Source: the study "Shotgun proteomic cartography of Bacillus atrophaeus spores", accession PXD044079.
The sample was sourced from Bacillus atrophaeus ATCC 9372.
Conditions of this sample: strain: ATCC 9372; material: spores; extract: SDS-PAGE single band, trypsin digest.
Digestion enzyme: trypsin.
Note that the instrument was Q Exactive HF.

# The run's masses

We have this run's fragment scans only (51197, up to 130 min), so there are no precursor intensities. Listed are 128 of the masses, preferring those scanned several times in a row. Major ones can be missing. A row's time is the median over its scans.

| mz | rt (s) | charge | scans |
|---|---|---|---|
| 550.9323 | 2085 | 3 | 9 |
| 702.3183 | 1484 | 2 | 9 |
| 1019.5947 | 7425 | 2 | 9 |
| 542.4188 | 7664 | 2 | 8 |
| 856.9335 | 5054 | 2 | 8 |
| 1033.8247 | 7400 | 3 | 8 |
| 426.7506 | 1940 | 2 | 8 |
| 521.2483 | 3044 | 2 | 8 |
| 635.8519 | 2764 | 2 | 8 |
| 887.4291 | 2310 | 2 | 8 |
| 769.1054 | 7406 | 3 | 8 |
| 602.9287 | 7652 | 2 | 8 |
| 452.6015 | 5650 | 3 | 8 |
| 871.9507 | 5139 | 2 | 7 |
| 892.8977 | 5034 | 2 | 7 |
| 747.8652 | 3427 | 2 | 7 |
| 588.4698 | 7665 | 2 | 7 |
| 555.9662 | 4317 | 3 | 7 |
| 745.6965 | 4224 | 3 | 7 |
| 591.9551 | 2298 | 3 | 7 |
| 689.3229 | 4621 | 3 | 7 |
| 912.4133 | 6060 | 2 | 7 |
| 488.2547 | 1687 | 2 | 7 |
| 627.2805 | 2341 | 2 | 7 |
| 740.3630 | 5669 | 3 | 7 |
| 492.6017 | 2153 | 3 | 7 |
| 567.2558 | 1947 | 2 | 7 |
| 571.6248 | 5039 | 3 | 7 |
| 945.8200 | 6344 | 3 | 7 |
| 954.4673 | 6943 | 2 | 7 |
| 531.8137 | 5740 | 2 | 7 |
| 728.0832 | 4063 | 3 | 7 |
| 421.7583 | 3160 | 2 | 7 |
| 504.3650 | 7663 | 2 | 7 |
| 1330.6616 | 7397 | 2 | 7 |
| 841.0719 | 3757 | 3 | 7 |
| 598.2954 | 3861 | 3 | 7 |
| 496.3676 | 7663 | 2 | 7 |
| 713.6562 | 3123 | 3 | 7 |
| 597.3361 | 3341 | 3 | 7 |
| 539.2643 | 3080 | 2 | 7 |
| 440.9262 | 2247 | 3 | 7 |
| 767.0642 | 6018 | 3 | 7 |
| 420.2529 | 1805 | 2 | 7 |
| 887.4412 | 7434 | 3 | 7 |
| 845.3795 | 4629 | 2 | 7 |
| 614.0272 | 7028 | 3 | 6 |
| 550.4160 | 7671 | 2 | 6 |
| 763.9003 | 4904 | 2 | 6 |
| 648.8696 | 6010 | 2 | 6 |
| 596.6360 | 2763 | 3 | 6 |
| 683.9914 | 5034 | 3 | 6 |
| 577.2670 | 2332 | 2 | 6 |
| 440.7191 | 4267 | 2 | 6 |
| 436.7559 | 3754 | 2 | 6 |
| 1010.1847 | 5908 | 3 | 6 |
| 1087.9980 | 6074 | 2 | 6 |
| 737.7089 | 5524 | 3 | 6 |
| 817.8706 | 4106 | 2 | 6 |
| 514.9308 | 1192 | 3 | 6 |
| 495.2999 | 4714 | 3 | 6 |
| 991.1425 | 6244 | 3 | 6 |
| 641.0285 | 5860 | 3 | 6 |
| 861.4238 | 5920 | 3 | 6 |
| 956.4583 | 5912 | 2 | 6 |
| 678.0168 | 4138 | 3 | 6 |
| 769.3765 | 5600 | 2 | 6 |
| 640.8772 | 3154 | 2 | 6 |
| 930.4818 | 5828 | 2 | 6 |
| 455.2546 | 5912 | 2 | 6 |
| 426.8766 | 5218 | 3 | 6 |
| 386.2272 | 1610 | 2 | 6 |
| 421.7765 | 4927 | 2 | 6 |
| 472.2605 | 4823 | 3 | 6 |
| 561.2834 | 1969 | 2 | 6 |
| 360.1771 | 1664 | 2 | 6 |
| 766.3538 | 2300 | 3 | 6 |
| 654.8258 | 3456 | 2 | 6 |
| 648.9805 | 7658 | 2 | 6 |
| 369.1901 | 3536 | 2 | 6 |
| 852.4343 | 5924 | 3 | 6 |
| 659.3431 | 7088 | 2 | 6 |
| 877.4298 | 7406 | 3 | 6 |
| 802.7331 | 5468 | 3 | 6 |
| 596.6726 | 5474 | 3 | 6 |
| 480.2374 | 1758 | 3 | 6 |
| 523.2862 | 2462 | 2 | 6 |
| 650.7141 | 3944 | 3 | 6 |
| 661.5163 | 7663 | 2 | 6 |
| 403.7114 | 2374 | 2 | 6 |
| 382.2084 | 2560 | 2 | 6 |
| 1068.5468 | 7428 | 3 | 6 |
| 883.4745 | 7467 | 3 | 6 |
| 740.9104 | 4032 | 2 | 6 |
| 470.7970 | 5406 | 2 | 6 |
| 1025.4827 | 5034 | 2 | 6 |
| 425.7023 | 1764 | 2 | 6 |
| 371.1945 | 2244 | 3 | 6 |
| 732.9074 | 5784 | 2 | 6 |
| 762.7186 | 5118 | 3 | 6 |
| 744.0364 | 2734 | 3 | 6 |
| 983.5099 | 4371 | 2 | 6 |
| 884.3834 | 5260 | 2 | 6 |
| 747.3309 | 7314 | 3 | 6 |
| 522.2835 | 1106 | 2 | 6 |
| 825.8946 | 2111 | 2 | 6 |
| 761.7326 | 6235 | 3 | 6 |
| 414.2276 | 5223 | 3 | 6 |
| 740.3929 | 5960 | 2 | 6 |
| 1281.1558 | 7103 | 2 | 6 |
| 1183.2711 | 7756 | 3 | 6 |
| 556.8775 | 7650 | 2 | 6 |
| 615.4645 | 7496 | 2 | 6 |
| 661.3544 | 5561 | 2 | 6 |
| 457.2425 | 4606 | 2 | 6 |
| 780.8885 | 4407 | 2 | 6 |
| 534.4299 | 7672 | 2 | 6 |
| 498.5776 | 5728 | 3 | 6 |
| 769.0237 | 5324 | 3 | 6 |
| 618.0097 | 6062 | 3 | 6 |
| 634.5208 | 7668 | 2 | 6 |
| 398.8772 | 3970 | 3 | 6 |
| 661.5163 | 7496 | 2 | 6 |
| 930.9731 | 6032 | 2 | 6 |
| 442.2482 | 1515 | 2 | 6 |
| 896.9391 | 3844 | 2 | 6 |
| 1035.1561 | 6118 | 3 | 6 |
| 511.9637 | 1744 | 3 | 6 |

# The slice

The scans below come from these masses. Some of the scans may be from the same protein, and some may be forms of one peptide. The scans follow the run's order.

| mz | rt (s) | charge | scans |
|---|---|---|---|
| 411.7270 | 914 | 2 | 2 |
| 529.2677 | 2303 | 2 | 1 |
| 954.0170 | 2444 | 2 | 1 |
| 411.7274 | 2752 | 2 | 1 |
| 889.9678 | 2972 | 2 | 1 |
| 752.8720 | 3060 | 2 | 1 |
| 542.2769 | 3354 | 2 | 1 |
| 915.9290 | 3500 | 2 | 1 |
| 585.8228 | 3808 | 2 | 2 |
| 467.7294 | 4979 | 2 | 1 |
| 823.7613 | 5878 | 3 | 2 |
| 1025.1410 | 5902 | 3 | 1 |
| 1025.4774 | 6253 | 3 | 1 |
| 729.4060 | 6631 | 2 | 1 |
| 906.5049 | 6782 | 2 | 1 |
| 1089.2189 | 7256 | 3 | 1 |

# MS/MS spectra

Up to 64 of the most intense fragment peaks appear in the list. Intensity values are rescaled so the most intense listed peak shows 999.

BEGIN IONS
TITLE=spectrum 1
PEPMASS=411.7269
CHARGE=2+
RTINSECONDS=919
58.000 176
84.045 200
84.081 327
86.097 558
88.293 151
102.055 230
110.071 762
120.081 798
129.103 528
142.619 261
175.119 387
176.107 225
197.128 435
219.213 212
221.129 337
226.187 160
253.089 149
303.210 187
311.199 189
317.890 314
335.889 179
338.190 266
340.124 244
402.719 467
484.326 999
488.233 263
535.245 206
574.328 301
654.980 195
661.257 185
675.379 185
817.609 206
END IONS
Annotation: 175.119 (y1), 574.328 (y6), 535.245 (b6), 221.129 (a2), 402.719 (precursor-18^2), 86.097 (imm L/I), 120.081 (imm F)
Top hit: TFGAGTLR
Estimated probability: 0.90

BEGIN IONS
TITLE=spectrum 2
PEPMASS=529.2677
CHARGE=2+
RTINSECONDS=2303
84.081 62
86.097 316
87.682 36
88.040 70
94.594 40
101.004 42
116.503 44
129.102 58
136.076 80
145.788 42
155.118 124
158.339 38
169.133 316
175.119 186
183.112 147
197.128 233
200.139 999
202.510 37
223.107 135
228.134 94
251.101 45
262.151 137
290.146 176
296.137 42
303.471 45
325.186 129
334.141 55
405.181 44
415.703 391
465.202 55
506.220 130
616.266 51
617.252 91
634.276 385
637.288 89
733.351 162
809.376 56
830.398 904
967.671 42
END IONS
Annotation: 175.119 (y1), 290.146 (y2), 506.220 (y4), 634.276 (y5), 733.351 (y6), 830.398 (y7), 415.703 (y7^2), 228.134 (b2), 325.186 (b3), 616.266 (y5-18), 617.252 (y5-17), 200.139 (a2), 169.133 (internal-PV-28), 197.128 (internal-PV), 86.097 (imm L/I), 88.040 (imm D)
Top hit: NLPVQTDDR
Estimated probability: 0.99

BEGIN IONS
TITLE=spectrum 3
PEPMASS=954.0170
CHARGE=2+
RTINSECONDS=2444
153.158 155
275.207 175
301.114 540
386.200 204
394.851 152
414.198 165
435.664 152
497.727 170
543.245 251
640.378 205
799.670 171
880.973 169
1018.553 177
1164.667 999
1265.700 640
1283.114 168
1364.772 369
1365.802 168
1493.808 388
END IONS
Annotation: 275.207 (y2), 640.378 (y5), 1164.667 (y10), 1265.700 (y11), 1364.772 (y12), 1493.808 (y13), 301.114 (b3), 414.198 (b4), 543.245 (b5), 880.973 (b16^2), 386.200 (a4)
Top hit: GENIEVTPALKDHVEKK
Estimated probability: 0.99

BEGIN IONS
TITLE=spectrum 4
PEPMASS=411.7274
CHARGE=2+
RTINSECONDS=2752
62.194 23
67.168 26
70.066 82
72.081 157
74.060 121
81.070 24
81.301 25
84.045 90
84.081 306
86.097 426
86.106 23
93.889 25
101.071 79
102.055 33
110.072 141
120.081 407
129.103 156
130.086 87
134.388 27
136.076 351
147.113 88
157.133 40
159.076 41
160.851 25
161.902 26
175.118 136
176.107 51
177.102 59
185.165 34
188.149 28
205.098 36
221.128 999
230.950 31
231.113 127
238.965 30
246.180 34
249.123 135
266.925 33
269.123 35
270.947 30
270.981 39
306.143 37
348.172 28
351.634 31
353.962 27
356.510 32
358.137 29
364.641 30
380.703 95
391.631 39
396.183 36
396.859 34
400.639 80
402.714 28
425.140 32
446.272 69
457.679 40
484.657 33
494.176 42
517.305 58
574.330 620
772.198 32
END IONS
Annotation: 175.118 (y1), 446.272 (y4), 517.305 (y5), 574.330 (y6), 249.123 (b2), 306.143 (b3), 231.113 (b2-18), 74.060 (a1), 221.128 (a2), 402.714 (precursor-18^2), 159.076 (internal-GT), 177.102 (internal-FG-28), 205.098 (internal-FG), 86.097 (imm L/I), 120.081 (imm F)
Top hit: TFGAGTLR
Estimated probability: 0.98

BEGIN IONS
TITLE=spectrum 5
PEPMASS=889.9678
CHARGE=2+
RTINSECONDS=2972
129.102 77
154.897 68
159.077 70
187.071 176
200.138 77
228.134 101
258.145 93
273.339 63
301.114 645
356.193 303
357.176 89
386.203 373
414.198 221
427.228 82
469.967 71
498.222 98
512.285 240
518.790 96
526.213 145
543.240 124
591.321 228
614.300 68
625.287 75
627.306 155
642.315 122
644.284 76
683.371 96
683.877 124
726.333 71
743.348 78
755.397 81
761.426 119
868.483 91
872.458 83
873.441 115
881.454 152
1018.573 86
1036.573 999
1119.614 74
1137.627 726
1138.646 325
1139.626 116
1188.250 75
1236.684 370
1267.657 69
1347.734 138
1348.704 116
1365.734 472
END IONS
Against scan 3, this peptide measures about 128.10 Da lighter. The peaks in common include that scan's b3, b4 and b5. Moved by the same mass: scan 3's y5 to 512.285 (y4 here), y10 to 1036.573 (y9 here), y11 to 1137.627 (y10 here), y12 to 1236.684 (y11 here), y13 to 1365.734 (y12 here).
Annotation: 512.285 (y4), 627.306 (y5), 755.397 (y6), 868.483 (y7), 1036.573 (y9), 518.790 (y9^2), 1137.627 (y10), 1236.684 (y11), 1365.734 (y12), 683.371 (y12^2), 187.071 (b2), 301.114 (b3), 414.198 (b4), 543.240 (b5), 642.315 (b6), 743.348 (b7), 1267.657 (b12), 129.102 (y1-18), 258.145 (y2-18), 1018.573 (y9-18), 1119.614 (y10-18), 1347.734 (y12-18), 1348.704 (y12-17), 526.213 (b5-17), 625.287 (b6-17), 726.333 (b7-17), 159.077 (a2), 386.203 (a4), 881.454 (precursor-17^2), 200.138 (internal-NI-28), 228.134 (internal-NI), 357.176 (internal-ENI), 683.877 (y12^2 isotope)
Top hit: GENIEVTPALKDHVEK
Estimated probability: 0.99

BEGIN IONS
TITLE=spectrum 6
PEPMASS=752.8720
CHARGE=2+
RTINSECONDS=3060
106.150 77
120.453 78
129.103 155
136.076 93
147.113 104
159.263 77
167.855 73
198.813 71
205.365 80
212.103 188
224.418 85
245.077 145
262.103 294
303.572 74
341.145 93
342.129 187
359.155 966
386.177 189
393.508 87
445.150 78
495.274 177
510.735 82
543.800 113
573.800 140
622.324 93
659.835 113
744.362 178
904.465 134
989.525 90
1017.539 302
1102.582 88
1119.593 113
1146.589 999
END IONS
Annotation: 262.103 (y2), 359.155 (y3), 386.177 (b3), 904.465 (b8), 1017.539 (b9), 1146.589 (b10), 573.800 (b10^2), 622.324 (b11^2), 245.077 (y2-17), 341.145 (y3-18), 342.129 (y3-17), 744.362 (precursor-17^2), 212.103 (internal-PN), 136.076 (imm Y)
Top hit: RNDGKYGLIEPNE
Estimated probability: 0.90

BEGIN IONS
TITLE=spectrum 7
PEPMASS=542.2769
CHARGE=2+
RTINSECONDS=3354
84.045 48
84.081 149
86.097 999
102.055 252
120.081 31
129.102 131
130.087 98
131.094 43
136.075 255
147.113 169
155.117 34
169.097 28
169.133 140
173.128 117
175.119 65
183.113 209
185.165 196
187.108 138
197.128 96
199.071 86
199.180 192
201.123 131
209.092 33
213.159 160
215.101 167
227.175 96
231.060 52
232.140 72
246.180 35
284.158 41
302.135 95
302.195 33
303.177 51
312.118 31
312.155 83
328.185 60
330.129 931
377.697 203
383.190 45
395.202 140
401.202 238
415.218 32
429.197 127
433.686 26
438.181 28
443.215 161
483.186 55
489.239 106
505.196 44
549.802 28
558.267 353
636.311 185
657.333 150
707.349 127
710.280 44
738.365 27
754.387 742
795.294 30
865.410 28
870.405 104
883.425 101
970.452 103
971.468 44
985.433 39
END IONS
Annotation: 175.119 (y1), 232.140 (y2), 395.202 (y3), 558.267 (y4), 657.333 (y5), 754.387 (y6), 377.697 (y6^2), 883.425 (y7), 970.452 (y8), 201.123 (b2), 865.410 (y7-18), 183.113 (b2-18), 312.155 (b3-18), 173.128 (a2), 169.133 (internal-PV-28), 197.128 (internal-PV), 84.045 (imm E-18), 86.097 (imm L/I), 102.055 (imm E), 136.075 (imm Y)
Top hit: LSEPVYYGR
Estimated probability: 0.99

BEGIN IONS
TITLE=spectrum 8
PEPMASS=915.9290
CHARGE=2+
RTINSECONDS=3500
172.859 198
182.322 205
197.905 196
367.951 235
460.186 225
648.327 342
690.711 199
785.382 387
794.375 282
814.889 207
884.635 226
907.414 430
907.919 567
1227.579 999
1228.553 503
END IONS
Annotation: 648.327 (y6), 785.382 (y7), 1227.579 (y11), 794.375 (y14^2), 907.414 (precursor-17^2), 907.919 (precursor-17^2 isotope)
Top hit: WGNFVNQEAHGESVTR
Estimated probability: 0.90

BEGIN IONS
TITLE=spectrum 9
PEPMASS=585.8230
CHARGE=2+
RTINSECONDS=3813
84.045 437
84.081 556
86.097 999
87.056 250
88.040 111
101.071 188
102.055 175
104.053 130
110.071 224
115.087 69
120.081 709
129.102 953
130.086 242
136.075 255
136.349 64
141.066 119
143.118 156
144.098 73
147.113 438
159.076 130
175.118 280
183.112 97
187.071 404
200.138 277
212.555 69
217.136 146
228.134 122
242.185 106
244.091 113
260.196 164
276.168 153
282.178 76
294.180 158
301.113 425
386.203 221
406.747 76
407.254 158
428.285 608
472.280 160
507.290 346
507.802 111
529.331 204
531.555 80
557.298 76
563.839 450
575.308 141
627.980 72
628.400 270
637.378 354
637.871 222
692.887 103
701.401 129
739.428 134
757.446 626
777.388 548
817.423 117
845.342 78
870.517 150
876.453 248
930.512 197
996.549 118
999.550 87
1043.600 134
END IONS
Against scan 5, this peptide measures about 608.29 Da lighter. The peaks in common include scan 5's b2 and b3. Moved by the same mass: that scan's y6 to 147.113 (y1 here), y7 to 260.196 (y2 here), y9 to 428.285 (y4 here), y10 to 529.331 (y5 here), y11 to 628.400 (y6 here).
Annotation: 147.113 (y1), 260.196 (y2), 428.285 (y4), 529.331 (y5), 628.400 (y6), 757.446 (y7), 870.517 (y8), 187.071 (b2), 301.113 (b3), 129.102 (y1-18), 130.086 (y1-17), 242.185 (y2-18), 739.428 (y7-18), 159.076 (a2), 282.178 (internal-PAL), 84.045 (imm E-18), 84.081 (imm K-17), 86.097 (imm L/I), 87.056 (imm N), 102.055 (imm E)
Top hit: GENIEVTPALK
Estimated probability: 0.99

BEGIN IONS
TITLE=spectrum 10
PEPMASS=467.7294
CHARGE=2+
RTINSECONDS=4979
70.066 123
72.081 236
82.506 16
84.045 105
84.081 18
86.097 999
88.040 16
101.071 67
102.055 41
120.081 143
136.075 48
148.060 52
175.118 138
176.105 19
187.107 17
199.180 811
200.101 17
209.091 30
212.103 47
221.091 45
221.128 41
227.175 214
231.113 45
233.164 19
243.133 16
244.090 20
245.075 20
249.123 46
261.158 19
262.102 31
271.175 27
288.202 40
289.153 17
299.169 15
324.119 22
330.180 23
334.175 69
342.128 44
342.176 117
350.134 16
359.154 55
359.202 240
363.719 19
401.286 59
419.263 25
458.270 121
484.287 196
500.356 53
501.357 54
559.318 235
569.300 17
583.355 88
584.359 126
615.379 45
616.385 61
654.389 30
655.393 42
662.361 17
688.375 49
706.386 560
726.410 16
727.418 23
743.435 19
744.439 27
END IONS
Against scan 6, the neutral mass is about 570.29 Da lighter. Shared peaks include scan 6's y2 and y3. Moved by the same mass: scan 6's b8 to 334.175 (b3 here).
Annotation: 148.060 (y1), 262.102 (y2), 359.154 (y3), 221.091 (b2), 334.175 (b3), 244.090 (y2-18), 245.075 (y2-17), 342.128 (y3-17), 70.066 (imm P), 84.045 (imm E-18), 86.097 (imm L/I), 102.055 (imm E), 136.075 (imm Y)
Top hit: YGLIEPNE
Estimated probability: 0.99
Apparently also in the isolation window: LIFTVPSR, 2+, precursor 466.78. Ions: 175.118 (y1), 227.175 (b2), 359.202 (y3), 458.270 (y4), 559.318 (y5), 706.386 (y6)

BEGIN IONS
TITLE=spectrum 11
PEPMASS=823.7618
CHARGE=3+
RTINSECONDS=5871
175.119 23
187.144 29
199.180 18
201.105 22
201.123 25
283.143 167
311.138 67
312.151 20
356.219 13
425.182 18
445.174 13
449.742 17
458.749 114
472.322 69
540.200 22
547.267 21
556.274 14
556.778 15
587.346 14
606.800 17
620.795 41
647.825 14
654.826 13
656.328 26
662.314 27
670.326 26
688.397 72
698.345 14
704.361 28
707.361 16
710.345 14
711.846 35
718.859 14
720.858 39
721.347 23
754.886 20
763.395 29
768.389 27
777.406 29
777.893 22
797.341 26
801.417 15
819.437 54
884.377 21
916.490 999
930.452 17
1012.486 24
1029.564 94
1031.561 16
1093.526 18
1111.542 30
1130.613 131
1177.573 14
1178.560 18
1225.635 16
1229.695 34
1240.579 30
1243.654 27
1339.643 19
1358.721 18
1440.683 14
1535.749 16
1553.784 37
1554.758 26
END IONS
Annotation: 175.119 (y1), 472.322 (y4), 587.346 (y5), 688.397 (y6), 819.437 (y7), 916.490 (y8), 458.749 (y8^2), 1029.564 (y9), 1130.613 (y10), 1229.695 (y11), 1358.721 (y12), 311.138 (b2), 425.182 (b3), 540.200 (b4), 797.341 (b6), 884.377 (b7), 1012.486 (b8), 1111.542 (b9), 556.274 (b9^2), 1240.579 (b10), 620.795 (b10^2), 1339.643 (b11), 670.326 (b11^2), 1440.683 (b12), 720.858 (b12^2), 1553.784 (b13), 777.406 (b13^2), 801.417 (y7-18), 449.742 (y8-18^2), 1093.526 (b9-18), 547.267 (b9-18^2), 711.846 (b12-18^2), 1535.749 (b13-18), 768.389 (b13-18^2), 283.143 (a2), 201.123 (internal-VT), 445.174 (internal-PMTD), 556.778 (b9^2 isotope)
Top hit: FYNDKESKVEVTIPMTDLALR
Estimated probability: 0.99

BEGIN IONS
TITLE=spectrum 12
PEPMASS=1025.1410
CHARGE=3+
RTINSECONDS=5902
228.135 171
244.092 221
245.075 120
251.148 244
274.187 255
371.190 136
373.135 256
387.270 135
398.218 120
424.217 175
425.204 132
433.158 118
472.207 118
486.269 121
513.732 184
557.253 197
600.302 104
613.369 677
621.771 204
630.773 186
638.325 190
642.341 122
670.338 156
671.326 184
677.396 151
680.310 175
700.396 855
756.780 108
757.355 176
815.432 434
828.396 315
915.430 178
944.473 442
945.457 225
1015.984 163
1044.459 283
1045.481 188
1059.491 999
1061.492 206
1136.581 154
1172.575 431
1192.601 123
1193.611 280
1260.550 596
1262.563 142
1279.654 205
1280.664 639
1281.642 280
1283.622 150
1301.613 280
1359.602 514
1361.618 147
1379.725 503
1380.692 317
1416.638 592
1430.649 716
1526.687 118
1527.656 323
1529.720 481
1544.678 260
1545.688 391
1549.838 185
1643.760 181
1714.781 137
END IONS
Annotation: 274.187 (y2), 387.270 (y3), 613.369 (y5), 700.396 (y6), 815.432 (y7), 944.473 (y8), 1059.491 (y9), 1172.575 (y10), 1301.613 (y11), 1416.638 (y12), 1544.678 (y13), 1643.760 (y14), 1714.781 (y15), 251.148 (b2), 398.218 (b3), 670.338 (b6), 757.355 (b7), 828.396 (b8), 915.430 (b9), 1044.459 (b10), 1260.550 (b12), 630.773 (b12^2), 1359.602 (b13), 680.310 (b13^2), 1430.649 (b14), 1529.720 (b15), 1283.622 (y11-18), 1526.687 (y13-18), 1527.656 (y13-17), 513.732 (b10-18^2), 621.771 (b12-18^2), 228.135 (internal-VQ), 244.092 (internal-QD), 245.075 (internal-DE), 373.135 (internal-QDE), 433.158 (internal-SETD), 1545.688 (y13 isotope)
Top hit: HLFTNGSASETDVAVQDEIDEDSPEIVR
Estimated probability: 0.90

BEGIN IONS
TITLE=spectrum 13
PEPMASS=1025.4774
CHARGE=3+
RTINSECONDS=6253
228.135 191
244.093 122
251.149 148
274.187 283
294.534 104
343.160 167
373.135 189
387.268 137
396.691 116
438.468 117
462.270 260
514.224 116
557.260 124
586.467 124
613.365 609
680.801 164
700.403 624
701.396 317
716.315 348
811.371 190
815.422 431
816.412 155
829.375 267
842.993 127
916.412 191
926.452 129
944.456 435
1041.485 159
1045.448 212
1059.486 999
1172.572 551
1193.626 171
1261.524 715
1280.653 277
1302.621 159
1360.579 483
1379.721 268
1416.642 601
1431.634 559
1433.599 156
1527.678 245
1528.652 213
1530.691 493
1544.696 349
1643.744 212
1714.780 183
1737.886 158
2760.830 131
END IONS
Relative to scan 12, the neutral mass is about 1.01 Da heavier. Shared peaks include that scan's y7, y8, y9, y10, y12, y13, y14 and y15. Shifted by that mass, divided by the ion's charge: scan 12's b10 to 1045.448, b13^2 to 680.801, b14 to 1431.634.
Annotation: 274.187 (y2), 387.268 (y3), 613.365 (y5), 700.403 (y6), 815.422 (y7), 944.456 (y8), 1059.486 (y9), 1172.572 (y10), 1416.642 (y12), 1544.696 (y13), 1643.744 (y14), 1714.780 (y15), 251.149 (b2), 829.375 (b8), 916.412 (b9), 1045.448 (b10), 1261.524 (b12), 1360.579 (b13), 680.801 (b13^2), 1431.634 (b14), 716.315 (b14^2), 1530.691 (b15), 926.452 (y8-18), 1041.485 (y9-18), 1527.678 (y13-17), 811.371 (b8-18), 514.224 (b10-18^2), 228.135 (internal-VQ), 244.093 (internal-QD), 343.160 (internal-VQD), 373.135 (internal-QDE)
Top hit: HLFTN(+0.98)GSASETDVAVQDEIDEDSPEIVR
Estimated probability: 0.90

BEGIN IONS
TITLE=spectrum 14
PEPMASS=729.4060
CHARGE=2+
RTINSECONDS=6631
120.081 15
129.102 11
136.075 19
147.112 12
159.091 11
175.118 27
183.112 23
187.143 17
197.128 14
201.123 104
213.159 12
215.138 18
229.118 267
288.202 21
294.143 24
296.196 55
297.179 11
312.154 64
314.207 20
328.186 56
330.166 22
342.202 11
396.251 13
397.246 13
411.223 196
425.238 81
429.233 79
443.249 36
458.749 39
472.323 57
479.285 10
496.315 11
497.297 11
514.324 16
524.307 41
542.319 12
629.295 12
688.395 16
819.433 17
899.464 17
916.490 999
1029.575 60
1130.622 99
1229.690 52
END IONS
Against scan 11, the neutral mass is about 1011.47 Da lighter. The peaks in common include scan 11's y4, y6, y7, y8, y8^2, y9, y10 and y11. Shifted by that mass: that scan's b10 to 229.118 (b2 here), b11 to 328.186 (b3 here), b13 to 542.319 (b5 here).
Annotation: 175.118 (y1), 288.202 (y2), 472.323 (y4), 688.395 (y6), 819.433 (y7), 916.490 (y8), 458.749 (y8^2), 1029.575 (y9), 1130.622 (y10), 1229.690 (y11), 229.118 (b2), 328.186 (b3), 429.233 (b4), 542.319 (b5), 899.464 (y8-17), 411.223 (b4-18), 524.307 (b5-18), 201.123 (a2), 514.324 (a5), 187.143 (internal-TI-28), 197.128 (internal-TI-18), 215.138 (internal-TI), 296.196 (internal-VTI-18), 312.154 (internal-EVT-18), 314.207 (internal-VTI), 330.166 (internal-EVT), 443.249 (internal-EVTI), 629.295 (internal-PMTDLA)
Top hit: VEVTIPMTDLALR
Estimated probability: 0.99

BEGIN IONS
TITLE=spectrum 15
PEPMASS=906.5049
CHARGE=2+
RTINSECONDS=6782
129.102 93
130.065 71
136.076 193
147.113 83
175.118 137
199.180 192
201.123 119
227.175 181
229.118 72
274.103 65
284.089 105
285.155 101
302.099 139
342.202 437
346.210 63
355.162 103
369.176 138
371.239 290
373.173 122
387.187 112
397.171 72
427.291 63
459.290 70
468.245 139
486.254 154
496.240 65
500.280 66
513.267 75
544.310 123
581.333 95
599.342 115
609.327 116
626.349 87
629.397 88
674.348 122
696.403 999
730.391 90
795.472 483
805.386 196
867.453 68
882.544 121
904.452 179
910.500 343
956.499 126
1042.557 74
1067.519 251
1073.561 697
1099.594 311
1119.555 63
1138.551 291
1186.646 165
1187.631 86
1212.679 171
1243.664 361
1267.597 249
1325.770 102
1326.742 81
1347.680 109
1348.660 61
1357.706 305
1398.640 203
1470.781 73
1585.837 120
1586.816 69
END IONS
Annotation: 175.118 (y1), 371.239 (y3), 500.280 (y4), 696.403 (y6), 795.472 (y7), 910.500 (y8), 1073.561 (y9), 1186.646 (y10), 1243.664 (y11), 1357.706 (y12), 1470.781 (y13), 227.175 (b2), 342.202 (b3), 626.349 (b6), 609.327 (b6-17), 199.180 (a2), 201.123 (internal-LD-28), 229.118 (internal-LD), 285.155 (internal-LNG), 136.076 (imm Y)
Top hit: ILDLNGLYDVPVEPVR
Estimated probability: 0.90
Apparently also in the isolation window: EGDIMEAYVMQEIER, 2+, precursor 906.91. Ions: 302.099 (b3), 674.348 (y5), 805.386 (y6), 904.452 (y7), 1067.519 (y8), 1138.551 (y9), 1267.597 (y10), 1398.640 (y11)

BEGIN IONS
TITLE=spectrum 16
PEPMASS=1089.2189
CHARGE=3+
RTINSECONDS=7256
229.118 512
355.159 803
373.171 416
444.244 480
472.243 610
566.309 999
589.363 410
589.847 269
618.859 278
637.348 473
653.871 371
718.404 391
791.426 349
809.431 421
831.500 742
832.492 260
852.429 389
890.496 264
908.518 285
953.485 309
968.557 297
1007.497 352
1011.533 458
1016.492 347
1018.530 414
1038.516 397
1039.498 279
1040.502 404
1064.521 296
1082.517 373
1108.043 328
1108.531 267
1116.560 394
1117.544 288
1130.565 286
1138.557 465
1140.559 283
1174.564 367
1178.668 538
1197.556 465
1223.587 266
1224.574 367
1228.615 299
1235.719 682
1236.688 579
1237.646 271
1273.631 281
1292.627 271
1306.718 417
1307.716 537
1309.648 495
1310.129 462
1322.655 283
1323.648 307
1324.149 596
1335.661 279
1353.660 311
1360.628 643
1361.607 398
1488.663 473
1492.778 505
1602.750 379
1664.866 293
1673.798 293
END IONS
Annotation: no assignments
Top hit: no peptide assigned

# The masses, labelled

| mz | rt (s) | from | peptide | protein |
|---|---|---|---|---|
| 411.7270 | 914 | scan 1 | TFGAGTLR | Dipeptide ABC transporter permease (A0ABN3Z6Z0) |
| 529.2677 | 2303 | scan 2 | NLPVQTDDR | Dipeptide ABC transporter permease (A0ABN3Z6Z0) |
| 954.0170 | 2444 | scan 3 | GENIEVTPALKDHVEKK | hpf |
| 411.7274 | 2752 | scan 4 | TFGAGTLR | Dipeptide ABC transporter permease (A0ABN3Z6Z0) |
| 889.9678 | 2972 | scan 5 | GENIEVTPALKDHVEK | hpf |
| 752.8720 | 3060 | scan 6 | RNDGKYGLIEPNE | hpf |
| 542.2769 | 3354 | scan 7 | LSEPVYYGR | Metal-dependent protease/peptidase (A0ABM5M0E6) |
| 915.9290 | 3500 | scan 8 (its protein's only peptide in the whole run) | WGNFVNQEAHGESVTR | lgt (rests on one peptide) |
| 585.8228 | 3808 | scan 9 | GENIEVTPALK | hpf |
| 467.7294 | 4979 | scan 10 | YGLIEPNE | hpf |
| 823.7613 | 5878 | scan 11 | FYNDKESKVEVTIPMTDLALR | hpf |
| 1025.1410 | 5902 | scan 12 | HLFTNGSASETDVAVQDEIDEDSPEIVR | hpf |
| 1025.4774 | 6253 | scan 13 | HLFTN(+0.98)GSASETDVAVQDEIDEDSPEIVR | hpf |
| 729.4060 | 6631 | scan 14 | VEVTIPMTDLALR | hpf |
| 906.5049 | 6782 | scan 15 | ILDLNGLYDVPVEPVR | Metal-dependent protease/peptidase (A0ABM5M0E6) |
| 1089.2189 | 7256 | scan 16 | unknown | - |

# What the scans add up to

- Scans 1, 2 and 4: 2 peptides of Dipeptide ABC transporter permease (BATR1942_04155, A0ABN3Z6Z0). These scans cover residues 2-10 and 217-224 of its 320 residues.
- Scans 3, 5, 6, 9, 10, 11, 12, 13 and 14: 8 peptides of Ribosome hibernation promoting factor (hpf, A0ABM5M1D2). These scans cover residues 7-23, 45-65, 107-134 and 176-188 of its 188 residues.
- Scans 7 and 15: 2 peptides of Metal-dependent protease/peptidase (BATR1942_13490, A0ABM5M0E6). These scans cover residues 46-61 and 77-85 of its 225 residues.